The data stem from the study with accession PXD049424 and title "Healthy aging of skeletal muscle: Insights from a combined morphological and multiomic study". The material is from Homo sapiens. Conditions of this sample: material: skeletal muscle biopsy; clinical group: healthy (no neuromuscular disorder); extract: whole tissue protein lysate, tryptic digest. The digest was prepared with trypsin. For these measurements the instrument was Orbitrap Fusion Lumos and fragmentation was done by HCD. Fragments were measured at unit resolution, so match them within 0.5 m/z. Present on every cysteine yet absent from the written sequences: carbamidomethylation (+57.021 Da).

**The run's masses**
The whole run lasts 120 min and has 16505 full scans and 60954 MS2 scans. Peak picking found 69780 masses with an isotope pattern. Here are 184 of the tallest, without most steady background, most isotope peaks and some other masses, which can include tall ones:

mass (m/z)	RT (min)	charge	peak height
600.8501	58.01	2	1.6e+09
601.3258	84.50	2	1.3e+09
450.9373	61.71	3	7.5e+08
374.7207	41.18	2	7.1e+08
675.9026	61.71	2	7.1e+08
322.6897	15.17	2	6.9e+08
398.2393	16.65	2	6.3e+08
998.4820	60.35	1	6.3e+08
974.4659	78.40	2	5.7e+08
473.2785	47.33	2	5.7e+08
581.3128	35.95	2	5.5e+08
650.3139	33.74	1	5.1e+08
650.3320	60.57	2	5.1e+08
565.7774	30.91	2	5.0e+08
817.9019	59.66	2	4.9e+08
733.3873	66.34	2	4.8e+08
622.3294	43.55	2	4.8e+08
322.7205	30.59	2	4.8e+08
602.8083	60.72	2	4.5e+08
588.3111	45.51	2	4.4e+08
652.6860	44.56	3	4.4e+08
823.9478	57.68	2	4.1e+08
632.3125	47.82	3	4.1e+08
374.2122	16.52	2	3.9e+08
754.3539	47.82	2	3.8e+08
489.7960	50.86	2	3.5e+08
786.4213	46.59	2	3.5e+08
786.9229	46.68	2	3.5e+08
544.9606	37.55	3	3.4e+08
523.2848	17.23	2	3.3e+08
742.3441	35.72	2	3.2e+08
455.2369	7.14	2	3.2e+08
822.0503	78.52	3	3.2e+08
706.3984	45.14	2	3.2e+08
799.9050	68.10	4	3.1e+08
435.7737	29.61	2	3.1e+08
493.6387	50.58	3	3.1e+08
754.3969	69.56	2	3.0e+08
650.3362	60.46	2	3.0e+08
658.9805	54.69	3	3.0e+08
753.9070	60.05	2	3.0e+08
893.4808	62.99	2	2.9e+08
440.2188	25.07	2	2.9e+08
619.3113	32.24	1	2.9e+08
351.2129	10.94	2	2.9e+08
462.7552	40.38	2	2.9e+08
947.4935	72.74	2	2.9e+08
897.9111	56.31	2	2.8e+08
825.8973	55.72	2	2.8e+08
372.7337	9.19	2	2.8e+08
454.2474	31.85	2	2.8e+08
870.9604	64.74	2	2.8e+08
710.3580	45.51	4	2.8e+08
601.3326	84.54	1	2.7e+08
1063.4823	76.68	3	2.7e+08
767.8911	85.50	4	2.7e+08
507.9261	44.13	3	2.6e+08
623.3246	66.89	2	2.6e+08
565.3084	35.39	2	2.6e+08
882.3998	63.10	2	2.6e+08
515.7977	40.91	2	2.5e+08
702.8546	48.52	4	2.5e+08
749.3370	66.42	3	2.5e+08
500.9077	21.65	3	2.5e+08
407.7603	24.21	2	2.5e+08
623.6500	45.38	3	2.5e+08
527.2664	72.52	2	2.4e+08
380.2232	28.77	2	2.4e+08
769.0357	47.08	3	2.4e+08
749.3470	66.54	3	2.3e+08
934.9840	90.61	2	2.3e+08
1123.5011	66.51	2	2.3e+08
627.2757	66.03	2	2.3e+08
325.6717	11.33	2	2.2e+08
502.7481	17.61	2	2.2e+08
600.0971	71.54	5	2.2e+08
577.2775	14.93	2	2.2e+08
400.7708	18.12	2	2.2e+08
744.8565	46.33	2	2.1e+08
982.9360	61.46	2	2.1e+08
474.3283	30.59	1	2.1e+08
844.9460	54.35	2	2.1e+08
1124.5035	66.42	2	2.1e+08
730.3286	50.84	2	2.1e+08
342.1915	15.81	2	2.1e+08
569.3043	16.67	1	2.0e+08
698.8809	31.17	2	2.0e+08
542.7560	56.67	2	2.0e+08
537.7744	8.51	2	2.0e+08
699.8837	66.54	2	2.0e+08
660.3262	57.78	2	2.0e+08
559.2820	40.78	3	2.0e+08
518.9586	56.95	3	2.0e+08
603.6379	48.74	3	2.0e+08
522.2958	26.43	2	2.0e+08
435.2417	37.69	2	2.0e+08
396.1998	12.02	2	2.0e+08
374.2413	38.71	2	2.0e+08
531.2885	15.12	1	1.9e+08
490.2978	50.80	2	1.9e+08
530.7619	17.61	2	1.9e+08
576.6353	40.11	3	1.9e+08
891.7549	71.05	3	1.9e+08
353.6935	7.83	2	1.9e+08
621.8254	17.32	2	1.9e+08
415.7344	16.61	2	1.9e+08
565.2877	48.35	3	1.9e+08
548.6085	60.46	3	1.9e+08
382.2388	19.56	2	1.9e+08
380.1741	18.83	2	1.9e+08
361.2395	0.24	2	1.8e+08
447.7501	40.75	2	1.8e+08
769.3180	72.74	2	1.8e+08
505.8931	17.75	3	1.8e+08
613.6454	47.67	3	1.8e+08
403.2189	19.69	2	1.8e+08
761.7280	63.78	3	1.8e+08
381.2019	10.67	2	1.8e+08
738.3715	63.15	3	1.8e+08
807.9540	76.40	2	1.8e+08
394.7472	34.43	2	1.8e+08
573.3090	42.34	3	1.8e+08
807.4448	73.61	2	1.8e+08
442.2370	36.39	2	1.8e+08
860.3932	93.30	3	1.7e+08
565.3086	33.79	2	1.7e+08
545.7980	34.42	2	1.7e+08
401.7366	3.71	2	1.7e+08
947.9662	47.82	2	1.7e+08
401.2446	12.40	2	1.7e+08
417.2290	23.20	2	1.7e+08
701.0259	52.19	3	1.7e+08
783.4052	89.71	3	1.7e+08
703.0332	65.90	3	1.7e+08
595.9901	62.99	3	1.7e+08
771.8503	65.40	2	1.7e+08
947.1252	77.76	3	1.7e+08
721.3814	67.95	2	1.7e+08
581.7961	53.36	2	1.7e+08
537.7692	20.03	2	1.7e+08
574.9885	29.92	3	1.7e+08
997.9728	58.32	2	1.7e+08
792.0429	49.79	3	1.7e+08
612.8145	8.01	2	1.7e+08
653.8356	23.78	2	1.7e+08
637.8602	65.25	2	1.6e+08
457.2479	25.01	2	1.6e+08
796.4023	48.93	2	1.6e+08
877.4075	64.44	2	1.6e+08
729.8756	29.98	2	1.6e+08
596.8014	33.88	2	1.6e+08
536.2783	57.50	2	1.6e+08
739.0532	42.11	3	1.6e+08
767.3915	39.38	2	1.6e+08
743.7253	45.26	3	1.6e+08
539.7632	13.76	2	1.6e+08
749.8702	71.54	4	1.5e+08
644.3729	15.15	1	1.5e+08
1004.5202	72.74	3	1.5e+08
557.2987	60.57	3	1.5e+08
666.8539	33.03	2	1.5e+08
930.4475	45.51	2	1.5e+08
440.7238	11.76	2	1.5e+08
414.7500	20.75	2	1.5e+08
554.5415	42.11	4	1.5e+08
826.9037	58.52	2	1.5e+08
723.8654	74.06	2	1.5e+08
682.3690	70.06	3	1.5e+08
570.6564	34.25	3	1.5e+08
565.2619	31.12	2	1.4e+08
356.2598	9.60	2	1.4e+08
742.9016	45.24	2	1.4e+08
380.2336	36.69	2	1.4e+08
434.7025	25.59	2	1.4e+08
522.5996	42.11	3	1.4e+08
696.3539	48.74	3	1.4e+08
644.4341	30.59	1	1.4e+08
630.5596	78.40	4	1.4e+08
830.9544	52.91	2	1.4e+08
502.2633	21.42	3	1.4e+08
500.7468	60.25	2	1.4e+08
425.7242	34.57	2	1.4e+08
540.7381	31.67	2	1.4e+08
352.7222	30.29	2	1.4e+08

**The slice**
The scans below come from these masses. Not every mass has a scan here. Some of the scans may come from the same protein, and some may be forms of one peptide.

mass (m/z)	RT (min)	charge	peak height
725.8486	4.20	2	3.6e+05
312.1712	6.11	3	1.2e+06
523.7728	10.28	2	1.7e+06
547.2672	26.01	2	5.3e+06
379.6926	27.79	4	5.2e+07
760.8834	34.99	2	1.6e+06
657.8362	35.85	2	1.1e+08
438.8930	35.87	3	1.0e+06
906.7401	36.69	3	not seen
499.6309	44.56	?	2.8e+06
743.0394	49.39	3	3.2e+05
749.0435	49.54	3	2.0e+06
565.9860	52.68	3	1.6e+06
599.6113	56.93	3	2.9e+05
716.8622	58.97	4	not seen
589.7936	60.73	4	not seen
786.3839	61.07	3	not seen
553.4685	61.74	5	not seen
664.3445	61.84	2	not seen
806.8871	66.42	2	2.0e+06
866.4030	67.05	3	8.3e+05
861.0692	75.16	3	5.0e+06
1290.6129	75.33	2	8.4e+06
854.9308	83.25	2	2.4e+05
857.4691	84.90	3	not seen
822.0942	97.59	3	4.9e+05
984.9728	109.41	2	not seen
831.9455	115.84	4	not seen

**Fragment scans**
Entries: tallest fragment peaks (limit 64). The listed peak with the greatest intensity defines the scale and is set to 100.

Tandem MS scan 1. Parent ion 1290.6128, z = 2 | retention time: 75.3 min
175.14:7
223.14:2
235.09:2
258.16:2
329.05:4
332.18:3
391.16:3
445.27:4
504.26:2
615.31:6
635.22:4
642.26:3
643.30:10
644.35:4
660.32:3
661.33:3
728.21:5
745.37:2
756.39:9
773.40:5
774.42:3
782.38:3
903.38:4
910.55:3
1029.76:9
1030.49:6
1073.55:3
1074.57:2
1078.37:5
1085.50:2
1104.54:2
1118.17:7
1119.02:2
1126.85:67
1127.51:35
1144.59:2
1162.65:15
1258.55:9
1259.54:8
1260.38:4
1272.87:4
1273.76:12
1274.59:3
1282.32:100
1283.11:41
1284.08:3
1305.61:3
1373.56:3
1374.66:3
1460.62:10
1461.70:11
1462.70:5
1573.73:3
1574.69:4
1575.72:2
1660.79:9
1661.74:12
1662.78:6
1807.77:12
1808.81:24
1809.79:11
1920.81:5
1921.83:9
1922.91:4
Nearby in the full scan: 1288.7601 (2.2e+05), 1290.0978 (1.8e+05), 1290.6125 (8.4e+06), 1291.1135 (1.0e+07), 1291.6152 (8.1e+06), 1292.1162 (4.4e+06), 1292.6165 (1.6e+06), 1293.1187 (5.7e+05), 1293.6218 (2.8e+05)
Fragment annotation: 175.14: y1 | 391.16: y3 | 504.26: y4 | 635.22: y5 | 782.38: y6 | 910.55: y7 | 1073.55: y8 | 1144.59: y9 | 1258.55: y10 | 1373.56: y11 | 1460.62: y12 | 1573.73: y13 | 1660.79: y14 | 1807.77: y15 | 1920.81: y16 | 1029.76: y17++ | 1126.85: y19++ | 258.16: b2 | 329.05: b3 | 660.32: b6 | 773.40: b7 | 1127.51: y9-NH3 | 642.26: b6-H2O | 643.30: b6-NH3 | 756.39: b7-NH3 | 903.38: b8-NH3 | 1305.61: b12-NH3 | 745.37: a7 | 644.35: b6-NH3 isotope | 774.42: b7 isotope | 1074.57: y8 isotope | 1259.54: y10 isotope | 1461.70: y12 isotope
Candidate: QEAPPHIFSISDNAYQFMLTDR [confident, 99%]
Protein: Myosin-2 (MYH2, Q9UKX2) (or a close relative)

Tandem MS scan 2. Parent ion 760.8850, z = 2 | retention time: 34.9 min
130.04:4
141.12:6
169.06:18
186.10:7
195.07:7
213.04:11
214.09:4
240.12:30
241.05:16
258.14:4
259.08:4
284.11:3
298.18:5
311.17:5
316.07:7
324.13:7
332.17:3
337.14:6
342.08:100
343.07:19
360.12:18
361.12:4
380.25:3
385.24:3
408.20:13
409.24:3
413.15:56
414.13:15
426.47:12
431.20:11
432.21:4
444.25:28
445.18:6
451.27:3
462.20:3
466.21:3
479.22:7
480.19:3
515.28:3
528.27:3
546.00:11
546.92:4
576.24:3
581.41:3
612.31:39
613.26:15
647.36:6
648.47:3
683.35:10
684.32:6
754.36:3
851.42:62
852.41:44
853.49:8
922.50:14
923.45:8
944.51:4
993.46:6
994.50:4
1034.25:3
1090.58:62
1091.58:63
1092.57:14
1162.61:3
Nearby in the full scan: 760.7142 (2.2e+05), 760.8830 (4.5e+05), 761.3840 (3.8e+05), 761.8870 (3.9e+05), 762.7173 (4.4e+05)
Fragment annotation: 444.25: y4 | 515.28: y5 | 612.31: y6 | 683.35: y7 | 754.36: y8 | 851.42: y9 | 426.47: y9++ | 922.50: y10 | 993.46: y11 | 1090.58: y12 | 546.00: y12++ | 360.12: b3 | 431.20: b4 | 528.27: b5 | 258.14: y2-H2O | 342.08: b3-H2O | 413.15: b4-H2O | 332.17: a3 | 361.12: b3 isotope | 414.13: b4-H2O isotope | 432.21: b4 isotope | 445.18: y4 isotope | 613.26: y6 isotope | 852.41: y9 isotope | 923.45: y10 isotope | 994.50: y11 isotope
Candidate: (ac)-SETAPAAPAAPAPAEK [confident, 99%]
Protein: Histone H1.4 (H1-4, P10412)

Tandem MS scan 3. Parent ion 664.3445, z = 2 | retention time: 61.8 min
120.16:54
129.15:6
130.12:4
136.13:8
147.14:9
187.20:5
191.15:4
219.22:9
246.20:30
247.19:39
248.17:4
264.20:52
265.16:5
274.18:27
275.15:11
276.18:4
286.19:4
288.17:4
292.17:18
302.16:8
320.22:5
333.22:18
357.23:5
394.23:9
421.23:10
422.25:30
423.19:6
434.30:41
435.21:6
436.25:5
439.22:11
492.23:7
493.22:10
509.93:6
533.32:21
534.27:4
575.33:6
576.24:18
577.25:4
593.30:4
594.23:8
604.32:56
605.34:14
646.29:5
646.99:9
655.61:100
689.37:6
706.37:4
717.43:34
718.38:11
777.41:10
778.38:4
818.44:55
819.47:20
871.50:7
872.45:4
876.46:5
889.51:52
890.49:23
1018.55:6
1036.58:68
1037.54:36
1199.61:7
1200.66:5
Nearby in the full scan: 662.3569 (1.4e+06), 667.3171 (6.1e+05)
Fragment annotation: 147.14: y1 | 276.18: y2 | 333.22: y3 | 434.30: y4 | 533.32: y5 | 604.32: y6 | 717.43: y7 | 818.44: y8 | 889.51: y9 | 1036.58: y10 | 1199.61: y11 | 292.17: b2 | 439.22: b3 | 129.15: y1-H2O | 871.50: y9-H2O | 1018.55: y10-H2O | 274.18: b2-H2O | 421.23: b3-H2O | 422.25: b3-NH3 | 492.23: b4-H2O | 493.22: b4-NH3 | 593.30: b5-H2O | 594.23: b5-NH3 | 706.37: b6-H2O | 777.41: b7-H2O | 876.46: b8-H2O | 264.20: a2 | 655.61: precursor-H2O++ | 120.16: immonium F | 136.13: immonium Y | 423.19: b3-NH3 isotope | 435.21: y4 isotope | 534.27: y5 isotope | 605.34: y6 isotope | 718.38: y7 isotope | 819.47: y8 isotope | 890.49: y9 isotope | 1037.54: y10 isotope | 1200.66: y11 isotope
Candidate: QYFATIAVTGEK [confident, 99%]
Protein: Myosin-2 (MYH2, Q9UKX2) (or a close relative)

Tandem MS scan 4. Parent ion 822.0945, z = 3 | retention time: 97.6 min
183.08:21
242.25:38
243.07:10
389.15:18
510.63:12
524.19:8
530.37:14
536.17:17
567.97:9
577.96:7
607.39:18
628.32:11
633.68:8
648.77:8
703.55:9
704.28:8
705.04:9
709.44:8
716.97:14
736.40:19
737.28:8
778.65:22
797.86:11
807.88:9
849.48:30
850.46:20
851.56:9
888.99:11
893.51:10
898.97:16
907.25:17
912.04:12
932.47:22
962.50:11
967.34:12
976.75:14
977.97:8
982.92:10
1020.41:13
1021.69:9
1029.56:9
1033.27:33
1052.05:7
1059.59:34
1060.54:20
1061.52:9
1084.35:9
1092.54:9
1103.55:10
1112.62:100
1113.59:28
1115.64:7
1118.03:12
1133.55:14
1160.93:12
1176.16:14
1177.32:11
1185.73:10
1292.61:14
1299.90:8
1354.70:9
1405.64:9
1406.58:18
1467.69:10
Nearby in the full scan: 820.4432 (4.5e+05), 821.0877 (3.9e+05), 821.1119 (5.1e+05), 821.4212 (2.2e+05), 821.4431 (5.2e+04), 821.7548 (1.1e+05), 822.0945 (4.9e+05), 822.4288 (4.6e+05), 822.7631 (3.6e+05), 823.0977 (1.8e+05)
Fragment annotation: 389.15: y4 | 536.17: y5 | 607.39: y6 | 736.40: y7 | 849.48: y8 | 962.50: y9 | 1059.59: y10 | 530.37: y10++ | 976.75: y18++ | 1033.27: y19++ | 1176.16: y22++ | 242.25: b2 | 907.25: b8 | 1020.41: b9 | 1133.55: b10 | 1405.64: b13 | 703.55: b13++ | 1029.56: b19-H2O++ | 737.28: y7 isotope | 850.46: y8 isotope | 1060.54: y10 isotope
Candidate: IQGTLEDQIISANPLLEAFGNAK plus a sodium ion in place of a proton (+21.982 Da), site not determined [probable, 90%]
Protein: Myosin-2 (MYH2, Q9UKX2)

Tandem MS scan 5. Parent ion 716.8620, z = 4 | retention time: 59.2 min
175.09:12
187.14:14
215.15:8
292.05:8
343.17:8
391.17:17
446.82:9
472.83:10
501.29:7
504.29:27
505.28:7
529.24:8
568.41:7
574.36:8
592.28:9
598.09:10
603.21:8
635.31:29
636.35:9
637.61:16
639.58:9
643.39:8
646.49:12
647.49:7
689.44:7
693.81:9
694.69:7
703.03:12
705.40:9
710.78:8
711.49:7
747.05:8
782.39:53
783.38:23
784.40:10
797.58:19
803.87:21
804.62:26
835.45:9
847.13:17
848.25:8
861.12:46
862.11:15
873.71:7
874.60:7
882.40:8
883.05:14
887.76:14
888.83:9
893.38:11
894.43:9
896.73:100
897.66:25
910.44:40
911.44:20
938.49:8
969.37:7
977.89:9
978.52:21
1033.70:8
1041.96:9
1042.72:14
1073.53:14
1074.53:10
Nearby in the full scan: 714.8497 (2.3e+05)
Against scan 1, this peptide measures about 284.21 Da heavier. Recurring here: scan 1's y1, y3, y4, y5, y6, y7 and y8.
Fragment annotation: 175.09: y1 | 391.17: y3 | 504.29: y4 | 635.31: y5 | 782.39: y6 | 910.44: y7 | 1073.53: y8 | 472.83: b8++ | 529.24: b9++ | 646.49: b11++ | 703.03: b12++ | 803.87: b14++ | 861.12: b15++ | 896.73: b16++ | 977.89: b17++ | 1041.96: b18++ | 893.38: y7-NH3 | 505.28: y4 isotope | 636.35: y5 isotope | 783.38: y6 isotope | 911.44: y7 isotope | 1074.53: y8 isotope
Candidate: KRQEAPPHIFSISDNAYQFMLTDR [confident, 99%]
Protein: Myosin-2 (MYH2, Q9UKX2) (or a close relative)

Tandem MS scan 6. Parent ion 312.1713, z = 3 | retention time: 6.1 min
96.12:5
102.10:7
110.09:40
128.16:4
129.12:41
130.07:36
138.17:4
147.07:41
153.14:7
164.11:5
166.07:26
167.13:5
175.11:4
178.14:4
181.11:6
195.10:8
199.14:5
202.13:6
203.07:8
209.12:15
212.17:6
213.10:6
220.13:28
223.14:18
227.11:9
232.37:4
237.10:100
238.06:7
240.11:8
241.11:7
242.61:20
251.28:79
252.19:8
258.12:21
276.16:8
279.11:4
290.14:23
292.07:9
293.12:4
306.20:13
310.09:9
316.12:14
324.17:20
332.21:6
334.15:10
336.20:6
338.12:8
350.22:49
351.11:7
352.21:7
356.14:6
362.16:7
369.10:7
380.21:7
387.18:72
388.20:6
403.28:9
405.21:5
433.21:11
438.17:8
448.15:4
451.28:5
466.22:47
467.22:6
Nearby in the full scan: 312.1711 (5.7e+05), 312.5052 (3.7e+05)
Fragment annotation: 147.07: y1 | 276.16: y2 | 387.18: y3 | 242.61: y4++ | 237.10: b2 | 350.22: b3 | 451.28: b4 | 129.12: y1-H2O | 258.12: y2-H2O | 209.12: a2 | 306.20: precursor-H2O+++ | 110.09: immonium H | 351.11: b3 isotope | 388.20: y3 isotope
Candidate: VHLTPE(-h2o)EK [possible, 55%]; alternatively VHLTPEE(-h2o)K [unlikely, 25%]
Localization is not certain.
Protein: Hemoglobin subunit beta (HBB, P68871) (or a close relative), if the peptide is right

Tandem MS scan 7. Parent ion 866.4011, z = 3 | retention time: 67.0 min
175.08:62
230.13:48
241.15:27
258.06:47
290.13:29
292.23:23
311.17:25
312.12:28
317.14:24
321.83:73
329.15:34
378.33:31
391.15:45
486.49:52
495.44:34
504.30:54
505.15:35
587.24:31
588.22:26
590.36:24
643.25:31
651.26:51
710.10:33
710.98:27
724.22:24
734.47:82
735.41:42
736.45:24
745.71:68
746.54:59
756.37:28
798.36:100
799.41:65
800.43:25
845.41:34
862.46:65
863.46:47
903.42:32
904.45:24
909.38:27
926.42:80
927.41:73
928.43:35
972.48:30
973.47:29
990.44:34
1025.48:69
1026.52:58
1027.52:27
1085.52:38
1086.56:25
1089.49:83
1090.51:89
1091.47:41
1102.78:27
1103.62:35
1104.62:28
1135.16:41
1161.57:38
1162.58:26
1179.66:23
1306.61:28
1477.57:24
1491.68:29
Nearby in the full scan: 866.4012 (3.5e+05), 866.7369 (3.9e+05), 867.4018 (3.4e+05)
Fragment annotation: 175.08: y1 | 290.13: y2 | 391.15: y3 | 504.30: y4 | 651.26: y5 | 798.36: y6 | 927.41: y7 | 1090.51: y8 | 1161.57: y9 | 1477.57: y12 | 1135.16: y19++ | 258.06: b2 | 329.15: b3 | 909.38: y7-H2O | 241.15: b2-NH3 | 311.17: b3-H2O | 312.12: b3-NH3 | 643.25: b6-NH3 | 756.37: b7-NH3 | 903.42: b8-NH3 | 990.44: b9-NH3 | 230.13: a2 | 799.41: y6 isotope | 928.43: y7 isotope | 1091.47: y8 isotope | 1162.58: y9 isotope
Candidate: QEAPPHIFSISDNAYQ(deam)FM(ox)LTDR [possible, 45%]; alternatively QEAPPHIFSISDN(deam)AYQFM(ox)LTDR [unlikely, 30%]
Localization is not certain.
Protein: Myosin-2 (MYH2, Q9UKX2) (or a close relative), if the peptide is right

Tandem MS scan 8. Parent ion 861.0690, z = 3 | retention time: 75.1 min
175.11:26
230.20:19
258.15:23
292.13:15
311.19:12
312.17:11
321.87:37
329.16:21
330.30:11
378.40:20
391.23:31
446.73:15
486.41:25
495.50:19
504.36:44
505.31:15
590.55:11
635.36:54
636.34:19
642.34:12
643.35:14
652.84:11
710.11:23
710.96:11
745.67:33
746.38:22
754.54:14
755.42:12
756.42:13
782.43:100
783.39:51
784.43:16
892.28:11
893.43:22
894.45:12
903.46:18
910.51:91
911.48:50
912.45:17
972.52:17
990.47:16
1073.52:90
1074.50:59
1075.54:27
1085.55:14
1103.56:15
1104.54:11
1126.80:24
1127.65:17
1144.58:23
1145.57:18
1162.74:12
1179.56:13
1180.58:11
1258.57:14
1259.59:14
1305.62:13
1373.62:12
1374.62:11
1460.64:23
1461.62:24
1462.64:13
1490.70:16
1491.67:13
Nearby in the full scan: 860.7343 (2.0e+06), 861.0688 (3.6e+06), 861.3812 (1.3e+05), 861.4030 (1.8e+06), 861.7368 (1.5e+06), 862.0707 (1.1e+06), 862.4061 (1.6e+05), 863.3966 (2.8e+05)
Compared with scan 1, this peptide measures about 0.97 Da heavier. Recurring here: that scan's y1, y3, y4, y5, y6, y7, y8 and y9.
Fragment annotation: 175.11: y1 | 391.23: y3 | 504.36: y4 | 635.36: y5 | 782.43: y6 | 910.51: y7 | 1073.52: y8 | 1144.58: y9 | 1259.59: y10 | 1461.62: y12 | 1162.74: y20++ | 258.15: b2 | 329.16: b3 | 893.43: y7-NH3 | 311.19: b3-H2O | 642.34: b6-H2O | 643.35: b6-NH3 | 756.42: b7-NH3 | 903.46: b8-NH3 | 990.47: b9-NH3 | 1103.56: b10-NH3 | 1305.62: b12-NH3 | 652.84: b12-H2O++ | 1490.70: b14-H2O | 230.20: a2 | 636.34: y5 isotope | 783.39: y6 isotope | 894.45: y7-NH3 isotope | 911.48: y7 isotope | 1074.50: y8 isotope | 1104.54: b10-NH3 isotope | 1145.57: y9 isotope | 1462.64: y12 isotope | 1491.67: b14-H2O isotope
Candidate: QEAPPHIFSISDN(deam)AYQFMLTDR [likely, 65%]; alternatively QEAPPHIFSISDNAYQ(deam)FMLTDR [unlikely, 25%]
Localization is not certain.
Protein: Myosin-2 (MYH2, Q9UKX2) (or a close relative)

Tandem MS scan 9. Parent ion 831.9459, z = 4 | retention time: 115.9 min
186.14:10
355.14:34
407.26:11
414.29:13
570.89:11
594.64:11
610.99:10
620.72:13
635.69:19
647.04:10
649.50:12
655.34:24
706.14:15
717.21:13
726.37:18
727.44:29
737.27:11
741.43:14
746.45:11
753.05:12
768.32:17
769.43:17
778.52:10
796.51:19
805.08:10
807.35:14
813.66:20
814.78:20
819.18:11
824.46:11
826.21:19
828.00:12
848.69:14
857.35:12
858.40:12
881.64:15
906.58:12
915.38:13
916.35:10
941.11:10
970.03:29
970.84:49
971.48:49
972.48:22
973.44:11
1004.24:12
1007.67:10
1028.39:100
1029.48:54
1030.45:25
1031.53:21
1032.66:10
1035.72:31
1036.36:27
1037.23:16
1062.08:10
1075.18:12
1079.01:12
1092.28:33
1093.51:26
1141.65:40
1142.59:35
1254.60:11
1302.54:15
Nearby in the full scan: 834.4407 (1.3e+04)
Fragment annotation: 407.26: y3 | 726.37: y6 | 857.35: y7 | 971.48: y9 | 1028.39: y10 | 1141.65: y11 | 1254.60: y12 | 814.78: y15++ | 970.84: y26+++ | 414.29: b4 | 768.32: b7 | 881.64: b8 | 620.72: b11++ | 848.69: b15++ | 970.03: b17++ | 1035.72: b18++ | 1092.28: b19++ | 655.34: y5 or b6 | 972.48: y9 isotope | 1029.48: y10 isotope | 1142.59: y11 isotope
Candidate: VADKIQLINNMLDKVNEMIIGGGMAFTFLK picked at isotope +1 [probable, 90%]
Protein: Phosphoglycerate kinase 1 (PGK1, P00558)

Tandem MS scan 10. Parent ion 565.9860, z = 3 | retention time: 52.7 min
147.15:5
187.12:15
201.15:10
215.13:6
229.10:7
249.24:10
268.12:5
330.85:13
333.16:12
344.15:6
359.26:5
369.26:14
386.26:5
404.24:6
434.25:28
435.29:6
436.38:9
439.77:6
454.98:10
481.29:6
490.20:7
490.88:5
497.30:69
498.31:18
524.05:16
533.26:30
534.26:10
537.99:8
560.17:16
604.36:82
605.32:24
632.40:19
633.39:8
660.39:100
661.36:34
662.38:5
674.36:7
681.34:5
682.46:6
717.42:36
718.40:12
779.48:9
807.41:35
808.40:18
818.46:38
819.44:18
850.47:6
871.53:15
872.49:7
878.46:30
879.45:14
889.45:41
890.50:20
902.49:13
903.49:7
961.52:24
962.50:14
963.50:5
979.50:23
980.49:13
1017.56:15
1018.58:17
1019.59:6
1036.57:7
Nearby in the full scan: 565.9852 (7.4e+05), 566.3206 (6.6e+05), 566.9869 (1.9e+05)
Relative to scan 3, this peptide measures about 368.26 Da heavier. Recurring here: scan 3's y3, y4, y5, y6, y7, y8, y9 and y10. Shifted by that mass: that scan's b2 to 660.39 (b5 here), b3 to 807.41 (b6 here).
Fragment annotation: 147.15: y1 | 333.16: y3 | 434.25: y4 | 533.26: y5 | 604.36: y6 | 717.42: y7 | 359.26: y7++ | 818.46: y8 | 889.45: y9 | 1036.57: y10 | 369.26: b3 | 497.30: b4 | 249.24: b4++ | 660.39: b5 | 330.85: b5++ | 807.41: b6 | 404.24: b6++ | 878.46: b7 | 439.77: b7++ | 979.50: b8 | 490.20: b8++ | 682.46: b12++ | 436.38: y9-H2O++ | 1018.58: y10-H2O | 961.52: b8-H2O | 481.29: b8-H2O++ | 537.99: b9-H2O++ | 779.48: a6 | 560.17: precursor-H2O+++ | 435.29: y4 isotope | 498.31: b4 isotope | 534.26: y5 isotope | 605.32: y6 isotope | 661.36: b5 isotope | 718.40: y7 isotope | 808.40: b6 isotope | 819.44: y8 isotope | 879.45: b7 isotope | 890.50: y9 isotope | 962.50: b8-H2O isotope | 980.49: b8 isotope | 1019.59: y10-H2O isotope
Candidate: RVIQYFATIAVTGEK [confident, 99%]
Protein: Myosin-2 (MYH2, Q9UKX2) (or a close relative)

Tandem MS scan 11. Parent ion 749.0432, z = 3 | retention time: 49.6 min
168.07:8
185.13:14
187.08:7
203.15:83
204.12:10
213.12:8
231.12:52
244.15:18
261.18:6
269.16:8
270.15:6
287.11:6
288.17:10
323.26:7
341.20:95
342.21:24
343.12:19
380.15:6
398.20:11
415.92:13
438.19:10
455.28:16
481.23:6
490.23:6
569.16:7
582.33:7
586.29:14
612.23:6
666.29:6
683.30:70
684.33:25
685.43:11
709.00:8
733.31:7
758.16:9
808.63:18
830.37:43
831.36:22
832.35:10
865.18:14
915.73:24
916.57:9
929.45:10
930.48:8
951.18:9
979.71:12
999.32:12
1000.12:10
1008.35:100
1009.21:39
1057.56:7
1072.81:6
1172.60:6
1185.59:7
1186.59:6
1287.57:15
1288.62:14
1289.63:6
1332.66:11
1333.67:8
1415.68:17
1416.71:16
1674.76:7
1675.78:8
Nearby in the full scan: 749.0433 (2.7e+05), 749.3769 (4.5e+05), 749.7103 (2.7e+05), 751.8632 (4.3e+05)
Fragment annotation: 244.15: y2 | 341.20: y3 | 455.28: y4 | 586.29: y5 | 683.30: y6 | 929.45: y8 | 1057.56: y9 | 1172.60: y10 | 1287.57: y11 | 758.16: y13++ | 808.63: y14++ | 865.18: y15++ | 915.73: y16++ | 951.18: y17++ | 979.71: y18++ | 1008.35: y19++ | 1072.81: y20++ | 231.12: b2 | 288.17: b3 | 323.26: y3-H2O | 438.19: y4-NH3 | 569.16: y5-NH3 | 666.29: y6-NH3 | 213.12: b2-H2O | 398.20: b5-H2O | 612.23: b7-H2O | 203.15: a2 | 415.92: y7++ or b9++ | 830.37: y7 or b9 | 1415.68: y12 or b14 | 684.33: y6 isotope | 930.48: y8 isotope | 1288.62: y11 isotope
Candidate: TEGGATLTVKDDQVFPMNPPK [confident, 99%]
Protein: Myosin-2 (MYH2, Q9UKX2)

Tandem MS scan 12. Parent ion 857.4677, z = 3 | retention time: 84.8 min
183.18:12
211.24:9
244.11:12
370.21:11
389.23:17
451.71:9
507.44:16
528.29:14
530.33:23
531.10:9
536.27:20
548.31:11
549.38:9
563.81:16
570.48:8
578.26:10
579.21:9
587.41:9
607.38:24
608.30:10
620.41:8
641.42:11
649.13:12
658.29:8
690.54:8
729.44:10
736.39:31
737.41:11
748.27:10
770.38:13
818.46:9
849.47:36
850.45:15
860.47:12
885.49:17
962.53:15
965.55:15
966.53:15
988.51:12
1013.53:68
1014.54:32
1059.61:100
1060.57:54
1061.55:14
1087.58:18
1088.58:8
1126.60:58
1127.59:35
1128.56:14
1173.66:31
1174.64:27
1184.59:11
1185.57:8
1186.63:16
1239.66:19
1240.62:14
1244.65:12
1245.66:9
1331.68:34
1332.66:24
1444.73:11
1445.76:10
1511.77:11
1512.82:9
Compared with scan 4, the neutral mass is about 106.12 Da heavier. Recurring here: that scan's y4, y5, y6, y7, y8, y9, y10 and y10++. Moved by the same mass: scan 4's b8 to 1013.53 (b9 here), b9 to 1126.60 (b10 here), b10 to 1239.66 (b11 here), b13 to 1511.77 (b14 here).
Fragment annotation: 389.23: y4 | 536.27: y5 | 607.38: y6 | 736.39: y7 | 849.47: y8 | 962.53: y9 | 1059.61: y10 | 530.33: y10++ | 1173.66: y11 | 587.41: y11++ | 1244.65: y12 | 1331.68: y13 | 1444.73: y14 | 965.55: y18++ | 370.21: b3 | 528.29: b5 | 641.42: b6 | 770.38: b7 | 885.49: b8 | 1013.53: b9 | 507.44: b9++ | 1126.60: b10 | 563.81: b10++ | 1239.66: b11 | 620.41: b11++ | 1511.77: b14 | 690.54: b13-H2O++ | 608.30: y6 isotope | 737.41: y7 isotope | 850.45: y8 isotope | 1014.54: b9 isotope | 1060.57: y10 isotope | 1127.59: b10 isotope | 1174.64: y11 isotope | 1240.62: b11 isotope | 1245.66: y12 isotope | 1332.66: y13 isotope | 1445.76: y14 isotope | 1512.82: b14 isotope
Candidate: KIQGTLEDQIISANPLLEAFGNAK [confident, 99%]
Protein: Myosin-2 (MYH2, Q9UKX2)

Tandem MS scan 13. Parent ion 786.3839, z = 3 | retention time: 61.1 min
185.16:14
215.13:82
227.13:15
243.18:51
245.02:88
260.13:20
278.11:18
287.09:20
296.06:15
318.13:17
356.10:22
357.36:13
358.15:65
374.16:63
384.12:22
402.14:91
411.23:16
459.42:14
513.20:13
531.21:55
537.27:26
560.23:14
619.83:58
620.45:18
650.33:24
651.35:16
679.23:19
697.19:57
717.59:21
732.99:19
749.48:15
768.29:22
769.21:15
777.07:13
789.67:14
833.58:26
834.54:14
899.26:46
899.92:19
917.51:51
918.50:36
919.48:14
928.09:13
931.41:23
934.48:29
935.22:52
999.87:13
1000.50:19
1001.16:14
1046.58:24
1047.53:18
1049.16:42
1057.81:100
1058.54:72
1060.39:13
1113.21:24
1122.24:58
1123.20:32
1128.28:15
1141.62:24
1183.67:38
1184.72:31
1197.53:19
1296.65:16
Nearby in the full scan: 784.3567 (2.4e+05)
Fragment annotation: 260.13: y2 | 374.16: y3 | 537.27: y4 | 650.33: y5 | 749.48: y6 | 917.51: y8 | 459.42: y8++ | 1046.58: y9 | 1183.67: y10 | 1296.65: y11 | 717.59: y12++ | 833.58: y14++ | 899.26: y15++ | 934.48: y16++ | 999.87: y17++ | 1057.81: y18++ | 1122.24: y19++ | 243.18: b2 | 358.15: b3 | 560.23: b5 | 1060.39: b9 | 531.21: b9++ | 513.20: b13+++ | 1049.16: b18++ | 215.13: a2 | 918.50: y8 isotope | 1047.53: y9 isotope | 1184.72: y10 isotope
Candidate: IEDMAMMTHLHEPAVLYNLK picked at isotope +1 [possible, 40%]
Protein: Myosin-2 (MYH2, Q9UKX2) (or a close relative), if the peptide is right

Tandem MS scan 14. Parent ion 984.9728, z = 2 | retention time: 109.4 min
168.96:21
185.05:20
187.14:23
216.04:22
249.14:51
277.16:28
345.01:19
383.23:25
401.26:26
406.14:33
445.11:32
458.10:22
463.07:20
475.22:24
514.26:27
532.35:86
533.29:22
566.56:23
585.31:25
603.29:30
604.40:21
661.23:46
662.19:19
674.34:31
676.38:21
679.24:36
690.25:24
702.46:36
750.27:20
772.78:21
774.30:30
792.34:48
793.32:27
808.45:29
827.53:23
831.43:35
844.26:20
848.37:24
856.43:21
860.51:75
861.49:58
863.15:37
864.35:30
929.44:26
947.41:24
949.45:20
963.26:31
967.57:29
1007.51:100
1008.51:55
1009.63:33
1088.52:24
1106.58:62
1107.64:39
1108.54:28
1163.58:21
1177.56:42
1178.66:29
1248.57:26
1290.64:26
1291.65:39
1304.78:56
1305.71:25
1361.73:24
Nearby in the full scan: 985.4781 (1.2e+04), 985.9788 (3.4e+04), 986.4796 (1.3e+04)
Fragment annotation: 532.35: y4 | 603.29: y5 | 674.34: y6 | 860.51: y8 | 1007.51: y9 | 1106.58: y10 | 1177.56: y11 | 1290.64: y12 | 463.07: b4 | 679.24: b6 | 792.34: b7 | 514.26: y4-H2O | 585.31: y5-H2O | 445.11: b4-H2O | 661.23: b6-H2O | 774.30: b7-H2O | 533.29: y4 isotope | 662.19: b6-H2O isotope | 793.32: b7 isotope | 1008.51: y9 isotope | 1107.64: y10 isotope | 1178.66: y11 isotope
Candidate: (ac)-MSSDSELAVFGEAAPFLR [confident, 99%]
Protein: Myosin-2 (MYH2, Q9UKX2)

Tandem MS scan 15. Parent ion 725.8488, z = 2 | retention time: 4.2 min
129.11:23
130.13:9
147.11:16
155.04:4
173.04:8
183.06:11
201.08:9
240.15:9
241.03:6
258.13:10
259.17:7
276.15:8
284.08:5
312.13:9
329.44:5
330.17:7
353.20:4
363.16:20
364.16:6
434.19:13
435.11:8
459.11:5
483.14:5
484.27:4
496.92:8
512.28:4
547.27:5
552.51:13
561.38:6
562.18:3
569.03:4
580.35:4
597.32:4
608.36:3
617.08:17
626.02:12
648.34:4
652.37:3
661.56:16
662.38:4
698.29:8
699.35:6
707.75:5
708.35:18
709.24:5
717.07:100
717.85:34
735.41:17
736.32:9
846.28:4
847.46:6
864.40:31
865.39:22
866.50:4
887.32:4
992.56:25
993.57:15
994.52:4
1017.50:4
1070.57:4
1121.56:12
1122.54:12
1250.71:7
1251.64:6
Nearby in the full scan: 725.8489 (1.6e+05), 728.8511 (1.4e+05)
Fragment annotation: 147.11: y1 | 276.15: y2 | 363.16: y3 | 434.19: y4 | 547.27: y5 | 648.34: y6 | 735.41: y7 | 864.40: y8 | 992.56: y9 | 496.92: y9++ | 1121.56: y10 | 561.38: y10++ | 1250.71: y11 | 626.02: y11++ | 661.56: y12++ | 201.08: b2 | 330.17: b3 | 459.11: b4 | 1017.50: b9 | 129.11: y1-H2O | 258.13: y2-H2O | 847.46: y8-NH3 | 552.51: y10-H2O++ | 183.06: b2-H2O | 312.13: b3-H2O | 698.29: b6-H2O | 887.32: b8-NH3 | 1070.57: b10-H2O | 173.04: a2 | 717.07: precursor-H2O++ | 364.16: y3 isotope | 736.32: y7 isotope | 865.39: y8 isotope | 993.57: y9 isotope | 1251.64: y11 isotope
Candidate: EAEEKESTLASEK [confident, 99%]
Protein: Smoothelin-like protein 1 (SMTNL1, A8MU46)

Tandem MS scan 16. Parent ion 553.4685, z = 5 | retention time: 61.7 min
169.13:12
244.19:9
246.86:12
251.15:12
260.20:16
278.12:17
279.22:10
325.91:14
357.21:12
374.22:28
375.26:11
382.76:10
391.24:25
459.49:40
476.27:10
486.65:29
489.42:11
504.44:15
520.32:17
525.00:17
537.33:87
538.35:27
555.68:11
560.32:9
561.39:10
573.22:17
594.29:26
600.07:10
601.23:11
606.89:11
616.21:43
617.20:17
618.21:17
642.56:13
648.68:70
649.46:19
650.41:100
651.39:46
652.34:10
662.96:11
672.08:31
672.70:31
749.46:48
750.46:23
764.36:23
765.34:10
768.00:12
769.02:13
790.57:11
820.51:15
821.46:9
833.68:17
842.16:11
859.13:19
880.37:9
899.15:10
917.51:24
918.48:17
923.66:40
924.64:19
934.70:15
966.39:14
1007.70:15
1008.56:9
Fragment annotation: 260.20: y2 | 374.22: y3 | 537.33: y4 | 650.41: y5 | 749.46: y6 | 820.51: y7 | 917.51: y8 | 459.49: y8++ | 768.00: y13++ | 833.68: y14++ | 899.15: y15++ | 934.70: y16++ | 520.32: b4 | 764.36: b6 | 382.76: b6++ | 966.39: b8 | 790.57: b13++ | 859.13: b14++ | 923.66: b15++ | 616.21: b15+++ | 1007.70: b17++ | 672.08: b17+++ | 357.21: y3-NH3 | 251.15: a2 | 648.68: y11++ or b16+++ | 538.35: y4 isotope | 651.39: y5 isotope | 750.46: y6 isotope | 765.34: b6 isotope | 821.46: y7 isotope | 918.48: y8 isotope
Candidate: YDKIEDMAMMTHLHEPAVLYNLK picked at isotope +1 [possible, 40%]; alternatively YDKIEDMAMMTHLHEPAVLYN(deam)LK [unlikely, 15%]
A deamidated peptide is hard to tell from a heavier isotope of the unmodified one.
Protein: Myosin-2 (MYH2, Q9UKX2) (or a close relative), if the peptide is right

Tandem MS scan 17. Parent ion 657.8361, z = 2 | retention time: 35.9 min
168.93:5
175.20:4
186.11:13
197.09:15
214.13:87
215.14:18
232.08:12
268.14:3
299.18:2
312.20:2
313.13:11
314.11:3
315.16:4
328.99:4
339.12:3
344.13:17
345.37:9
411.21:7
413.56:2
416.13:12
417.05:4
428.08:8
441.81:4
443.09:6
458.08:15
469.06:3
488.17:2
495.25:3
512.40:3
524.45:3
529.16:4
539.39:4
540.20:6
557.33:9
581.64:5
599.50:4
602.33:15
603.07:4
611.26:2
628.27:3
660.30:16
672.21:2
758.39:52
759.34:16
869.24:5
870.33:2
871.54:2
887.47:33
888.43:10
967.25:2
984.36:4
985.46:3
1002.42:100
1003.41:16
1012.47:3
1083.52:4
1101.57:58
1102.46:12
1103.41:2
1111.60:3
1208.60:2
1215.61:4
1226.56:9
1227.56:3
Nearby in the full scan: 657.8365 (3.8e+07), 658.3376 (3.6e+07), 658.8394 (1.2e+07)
Fragment annotation: 175.20: y1 | 232.08: y2 | 416.13: y4 | 602.33: y6 | 758.39: y8 | 887.47: y9 | 1002.42: y10 | 1101.57: y11 | 1215.61: y12 | 214.13: b2 | 313.13: b3 | 428.08: b4 | 557.33: b5 | 984.36: y10-H2O | 197.09: b2-NH3 | 411.21: b4-NH3 | 539.39: b5-H2O | 540.20: b5-NH3 | 186.11: a2 | 529.16: a5 | 628.27: a6 | 417.05: y4 isotope | 759.34: y8 isotope | 888.43: y9 isotope | 1003.41: y10 isotope | 1102.46: y11 isotope
Candidate: VNVDEVGGEALGR [confident, 99%]
Protein: Hemoglobin subunit beta (HBB, P68871) (or a close relative)

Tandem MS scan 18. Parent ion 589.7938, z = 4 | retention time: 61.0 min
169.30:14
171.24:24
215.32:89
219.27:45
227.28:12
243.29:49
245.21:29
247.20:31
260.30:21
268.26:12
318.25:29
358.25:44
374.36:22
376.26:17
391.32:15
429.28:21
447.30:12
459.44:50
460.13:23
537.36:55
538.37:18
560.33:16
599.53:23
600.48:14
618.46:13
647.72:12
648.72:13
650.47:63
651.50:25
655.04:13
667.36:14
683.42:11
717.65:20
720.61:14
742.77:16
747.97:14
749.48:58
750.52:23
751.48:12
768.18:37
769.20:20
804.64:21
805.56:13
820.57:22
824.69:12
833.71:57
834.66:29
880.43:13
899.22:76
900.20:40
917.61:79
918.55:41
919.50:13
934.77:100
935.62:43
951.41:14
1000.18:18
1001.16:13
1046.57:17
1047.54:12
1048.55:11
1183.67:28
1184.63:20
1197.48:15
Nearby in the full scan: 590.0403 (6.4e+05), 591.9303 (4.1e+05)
Fragment annotation: 260.30: y2 | 374.36: y3 | 537.36: y4 | 650.47: y5 | 749.48: y6 | 820.57: y7 | 917.61: y8 | 459.44: y8++ | 1046.57: y9 | 1183.67: y10 | 717.65: y12++ | 768.18: y13++ | 833.71: y14++ | 899.22: y15++ | 934.77: y16++ | 1000.18: y17++ | 667.36: y17+++ | 243.29: b2 | 358.25: b3 | 560.33: b5 | 720.61: b12++ | 804.64: b14++ | 824.69: y14-H2O++ | 215.32: a2 | 538.37: y4 isotope | 651.50: y5 isotope | 750.52: y6 isotope | 918.55: y8 isotope | 1047.54: y9 isotope | 1184.63: y10 isotope
Candidate: IEDMAMMTHLHEPAVLYNLK [confident, 99%]
Protein: Myosin-2 (MYH2, Q9UKX2) (or a close relative)

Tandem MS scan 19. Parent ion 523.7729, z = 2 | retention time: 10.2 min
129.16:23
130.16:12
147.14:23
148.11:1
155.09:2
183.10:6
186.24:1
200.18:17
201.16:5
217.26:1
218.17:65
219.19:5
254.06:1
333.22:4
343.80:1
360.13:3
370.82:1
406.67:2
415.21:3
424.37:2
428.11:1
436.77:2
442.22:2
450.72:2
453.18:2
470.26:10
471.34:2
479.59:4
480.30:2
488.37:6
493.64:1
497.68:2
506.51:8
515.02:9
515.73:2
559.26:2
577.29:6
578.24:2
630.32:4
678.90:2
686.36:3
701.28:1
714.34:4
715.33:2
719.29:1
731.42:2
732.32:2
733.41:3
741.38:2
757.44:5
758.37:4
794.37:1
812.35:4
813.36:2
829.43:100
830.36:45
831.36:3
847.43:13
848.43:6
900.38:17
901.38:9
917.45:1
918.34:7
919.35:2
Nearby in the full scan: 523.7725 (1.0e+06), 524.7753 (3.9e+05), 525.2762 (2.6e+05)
Fragment annotation: 147.14: y1 | 218.17: y2 | 333.22: y3 | 480.30: y4 | 577.29: y5 | 733.41: y6 | 847.43: y7 | 488.37: y8++ | 470.26: b4 | 714.34: b6 | 829.43: b7 | 900.38: b8 | 129.16: y1-H2O | 183.10: b2-NH3 | 812.35: b7-NH3 | 686.36: a6 | 200.18: b2 or y2-H2O | 515.02: precursor-H2O++ | 471.34: b4 isotope | 578.24: y5 isotope | 813.36: b7-NH3 isotope | 830.36: b7 isotope | 848.43: y7 isotope | 901.38: b8 isotope
Candidate: AQNRPFDAK [confident, 99%]
Protein: Myosin-2 (MYH2, Q9UKX2)

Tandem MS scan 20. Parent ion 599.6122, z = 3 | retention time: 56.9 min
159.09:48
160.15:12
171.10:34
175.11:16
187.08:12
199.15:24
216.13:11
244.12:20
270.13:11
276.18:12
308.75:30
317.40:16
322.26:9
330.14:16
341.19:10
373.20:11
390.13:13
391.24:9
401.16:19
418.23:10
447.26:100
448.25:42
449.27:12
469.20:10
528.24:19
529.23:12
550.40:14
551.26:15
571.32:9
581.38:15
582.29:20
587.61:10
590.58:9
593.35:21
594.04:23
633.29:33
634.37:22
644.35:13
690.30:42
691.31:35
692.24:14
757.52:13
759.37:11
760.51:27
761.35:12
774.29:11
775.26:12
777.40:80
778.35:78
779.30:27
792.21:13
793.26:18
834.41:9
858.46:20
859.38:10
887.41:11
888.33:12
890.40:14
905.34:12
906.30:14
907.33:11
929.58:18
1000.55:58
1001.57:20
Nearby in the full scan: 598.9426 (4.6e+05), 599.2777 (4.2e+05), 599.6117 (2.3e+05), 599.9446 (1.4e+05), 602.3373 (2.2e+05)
Fragment annotation: 175.11: y1 | 691.31: y7 | 778.35: y8 | 418.23: y9++ | 777.40: y17++ | 244.12: b2 | 593.35: b5 | 690.30: b6 | 582.29: b13++ | 216.13: a2 | 692.24: y7 isotope | 779.30: y8 isotope
Candidate: SRTM(ox)TPAGGSGSGLSDSGR [confident, 99%]
Protein: Leucine zipper putative tumor suppressor 3 (LZTS3, O60299)

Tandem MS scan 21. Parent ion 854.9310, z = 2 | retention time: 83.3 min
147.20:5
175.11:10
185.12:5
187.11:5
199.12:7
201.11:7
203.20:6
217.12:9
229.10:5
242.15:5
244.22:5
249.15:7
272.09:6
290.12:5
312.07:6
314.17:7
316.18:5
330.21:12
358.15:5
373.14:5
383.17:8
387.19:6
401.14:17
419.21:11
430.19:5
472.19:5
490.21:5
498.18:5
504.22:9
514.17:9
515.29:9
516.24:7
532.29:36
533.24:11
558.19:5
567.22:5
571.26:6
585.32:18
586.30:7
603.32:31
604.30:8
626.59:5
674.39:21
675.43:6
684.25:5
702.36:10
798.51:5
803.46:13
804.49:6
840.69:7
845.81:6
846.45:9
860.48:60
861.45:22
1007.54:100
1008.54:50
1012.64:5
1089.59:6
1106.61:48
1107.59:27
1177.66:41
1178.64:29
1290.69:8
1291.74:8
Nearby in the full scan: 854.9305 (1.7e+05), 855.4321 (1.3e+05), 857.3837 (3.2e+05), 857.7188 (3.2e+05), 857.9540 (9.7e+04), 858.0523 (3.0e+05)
Compared with scan 14, this peptide measures about 260.08 Da lighter. Shared peaks include scan 14's y6, y8, y9, y10, y11 and y12. Shifted by that mass: that scan's b4 to 203.20 (b2 here), b6 to 419.21 (b4 here).
Fragment annotation: 674.39: y6 | 803.46: y7 | 860.48: y8 | 1007.54: y9 | 1106.61: y10 | 1177.66: y11 | 1290.69: y12 | 203.20: b2 | 290.12: b3 | 419.21: b4 | 702.36: b7 | 515.29: y4-NH3 | 1089.59: y10-NH3 | 185.12: b2-H2O | 272.09: b3-H2O | 401.14: b4-H2O | 514.17: b5-H2O | 585.32: b6-H2O | 684.25: b7-H2O | 504.22: a5 | 175.11: y1 or a2 | 532.29: b5 or y4 | 603.32: b6 or y5 | 586.30: b6-H2O isotope | 675.43: y6 isotope | 804.49: y7 isotope | 861.45: y8 isotope | 1008.54: y9 isotope | 1107.59: y10 isotope | 1178.64: y11 isotope | 1291.74: y12 isotope
Candidate: SDSELAVFGEAAPFLR [confident, 99%]
Protein: Myosin-2 (MYH2, Q9UKX2)

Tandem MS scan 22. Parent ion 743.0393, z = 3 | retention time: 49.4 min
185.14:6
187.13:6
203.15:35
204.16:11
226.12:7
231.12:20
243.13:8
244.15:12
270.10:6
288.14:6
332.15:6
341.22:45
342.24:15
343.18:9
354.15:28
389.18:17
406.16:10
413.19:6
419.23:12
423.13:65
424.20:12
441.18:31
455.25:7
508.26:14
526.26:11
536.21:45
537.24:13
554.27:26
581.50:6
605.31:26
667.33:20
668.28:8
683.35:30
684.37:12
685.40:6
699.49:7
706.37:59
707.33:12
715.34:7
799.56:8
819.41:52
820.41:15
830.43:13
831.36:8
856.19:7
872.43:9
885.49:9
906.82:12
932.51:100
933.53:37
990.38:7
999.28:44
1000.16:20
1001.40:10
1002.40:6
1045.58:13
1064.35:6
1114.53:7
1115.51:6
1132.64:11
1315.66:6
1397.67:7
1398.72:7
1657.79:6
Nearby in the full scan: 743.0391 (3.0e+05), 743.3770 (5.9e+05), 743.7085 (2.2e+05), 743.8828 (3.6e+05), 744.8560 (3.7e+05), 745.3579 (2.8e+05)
Compared with scan 11, this peptide measures about 18.01 Da lighter. The peaks in common include that scan's b2, b3, y2, y3, y4 and y6. Moved by the same mass, divided by the ion's charge: that scan's y14++ to 799.56, y15++ to 856.19, y16++ to 906.82, y19++ to 999.28.
Fragment annotation: 244.15: y2 | 341.22: y3 | 455.25: y4 | 683.35: y6 | 799.56: y14++ | 856.19: y15++ | 906.82: y16++ | 999.28: y19++ | 231.12: b2 | 288.14: b3 | 226.12: y2-H2O | 270.10: b3-H2O | 203.15: a2 | 1045.58: a11 | 830.43: y7 or b9 | 684.37: y6 isotope
Candidate: TEGGATLTVKDD(-h2o)QVFPMNPPK [possible, 55%]; alternatively TEGGATLTVKD(-h2o)DQVFPMNPPK [unlikely, 20%]; alternatively TEGGATLT(-h2o)VKDDQVFPMNPPK [unlikely, 10%]
Localization is not certain.
Protein: Myosin-2 (MYH2, Q9UKX2)

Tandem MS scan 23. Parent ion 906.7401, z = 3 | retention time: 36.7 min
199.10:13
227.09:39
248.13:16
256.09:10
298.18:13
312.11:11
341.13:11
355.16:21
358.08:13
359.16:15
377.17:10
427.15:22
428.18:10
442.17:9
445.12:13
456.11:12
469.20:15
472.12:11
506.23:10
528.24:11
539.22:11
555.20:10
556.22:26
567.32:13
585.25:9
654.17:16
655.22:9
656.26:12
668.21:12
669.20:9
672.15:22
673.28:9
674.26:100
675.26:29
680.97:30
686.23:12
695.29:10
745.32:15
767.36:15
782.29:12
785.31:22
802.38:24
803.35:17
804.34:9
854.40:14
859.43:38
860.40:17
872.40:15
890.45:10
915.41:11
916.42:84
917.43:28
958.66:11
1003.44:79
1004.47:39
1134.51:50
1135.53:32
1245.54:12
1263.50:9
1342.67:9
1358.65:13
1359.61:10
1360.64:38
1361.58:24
Fragment annotation: 248.13: y2 | 377.17: y3 | 506.23: y4 | 674.26: y6 | 745.32: y7 | 802.38: y8 | 859.43: y9 | 916.42: y10 | 1003.44: y11 | 1134.51: y12 | 1263.50: y13 | 1360.64: y14 | 680.97: y14++ | 445.12: b4 | 890.45: b9 | 1358.65: b14 | 359.16: y3-H2O | 656.26: y6-H2O | 1245.54: y13-H2O | 312.11: b3-H2O | 427.15: b4-H2O | 585.25: b6-H2O | 686.23: b7-H2O | 872.40: b9-H2O | 785.31: b8-H2O or y8-NH3 | 675.26: y6 isotope | 860.40: y9 isotope | 917.43: y10 isotope | 1004.47: y11 isotope | 1135.53: y12 isotope | 1359.61: b14 isotope | 1361.58: y14 isotope
Candidate: LSEDGTTVSPAADNPEMSGGGAPAEETK [confident, 99%]
Protein: Smoothelin-like protein 1 (SMTNL1, A8MU46)

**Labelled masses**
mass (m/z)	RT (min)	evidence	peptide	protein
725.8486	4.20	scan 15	EAEEKESTLASEK	SMTNL1
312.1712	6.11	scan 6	VHLTPE(-h2o)EK (uncertain)	HBB (or a close relative), if the peptide is right
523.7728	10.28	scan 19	AQNRPFDAK	MYH2
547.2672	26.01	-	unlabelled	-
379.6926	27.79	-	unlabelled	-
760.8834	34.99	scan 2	(ac)-SETAPAAPAAPAPAEK	H1-4
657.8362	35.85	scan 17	VNVDEVGGEALGR	HBB (or a close relative)
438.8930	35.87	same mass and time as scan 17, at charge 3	VNVDEVGGEALGR	HBB (or a close relative)
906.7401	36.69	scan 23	LSEDGTTVSPAADNPEMSGGGAPAEETK	SMTNL1
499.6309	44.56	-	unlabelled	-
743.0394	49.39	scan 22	TEGGATLTVKDD(-h2o)QVFPMNPPK (site uncertain)	MYH2
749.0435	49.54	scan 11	TEGGATLTVKDDQVFPMNPPK	MYH2
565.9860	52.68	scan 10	RVIQYFATIAVTGEK	MYH2 (or a close relative)
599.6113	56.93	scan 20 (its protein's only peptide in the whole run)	SRTM(ox)TPAGGSGSGLSDSGR	LZTS3 (rests on one peptide)
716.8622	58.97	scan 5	KRQEAPPHIFSISDNAYQFMLTDR	MYH2 (or a close relative)
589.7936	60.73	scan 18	IEDMAMMTHLHEPAVLYNLK	MYH2 (or a close relative)
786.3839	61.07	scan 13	IEDMAMMTHLHEPAVLYNLK picked at isotope +1 (only a guess)	MYH2 (or a close relative), if the peptide is right
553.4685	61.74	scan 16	YDKIEDMAMMTHLHEPAVLYNLK picked at isotope +1 (only a guess)	MYH2 (or a close relative), if the peptide is right
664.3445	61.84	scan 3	QYFATIAVTGEK	MYH2 (or a close relative)
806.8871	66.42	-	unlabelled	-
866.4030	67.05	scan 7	QEAPPHIFSISDNAYQ(deam)FM(ox)LTDR (only a guess)	MYH2 (or a close relative), if the peptide is right
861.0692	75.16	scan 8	QEAPPHIFSISDN(deam)AYQFMLTDR (site uncertain)	MYH2 (or a close relative)
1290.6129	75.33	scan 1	QEAPPHIFSISDNAYQFMLTDR	MYH2 (or a close relative)
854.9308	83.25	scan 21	SDSELAVFGEAAPFLR	MYH2
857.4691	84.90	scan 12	KIQGTLEDQIISANPLLEAFGNAK	MYH2
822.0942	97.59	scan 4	IQGTLEDQIISANPLLEAFGNAK + a sodium ion in place of a proton (+21.982 Da) (site open)	MYH2
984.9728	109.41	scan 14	(ac)-MSSDSELAVFGEAAPFLR	MYH2
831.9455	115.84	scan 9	VADKIQLINNMLDKVNEMIIGGGMAFTFLK picked at isotope +1	PGK1

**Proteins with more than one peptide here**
- Scans 1, 3, 4, 5, 8, 10, 11, 12, 14, 18, 19, 21 and 22: 11 peptides of Myosin-2 (MYH2, Q9UKX2). These scans cover residues 1-18, 27-35, 64-84, 88-107, 147-170, 191-205 and 214-237 of its 1941 residues. 5 of the peptides could also come from a close relative. Scans 7, 13 and 16 may belong here too.
- Scans 15 and 23: 2 peptides of Smoothelin-like protein 1 (SMTNL1, A8MU46). These scans cover residues 8-35 and 124-136 of its 494 residues.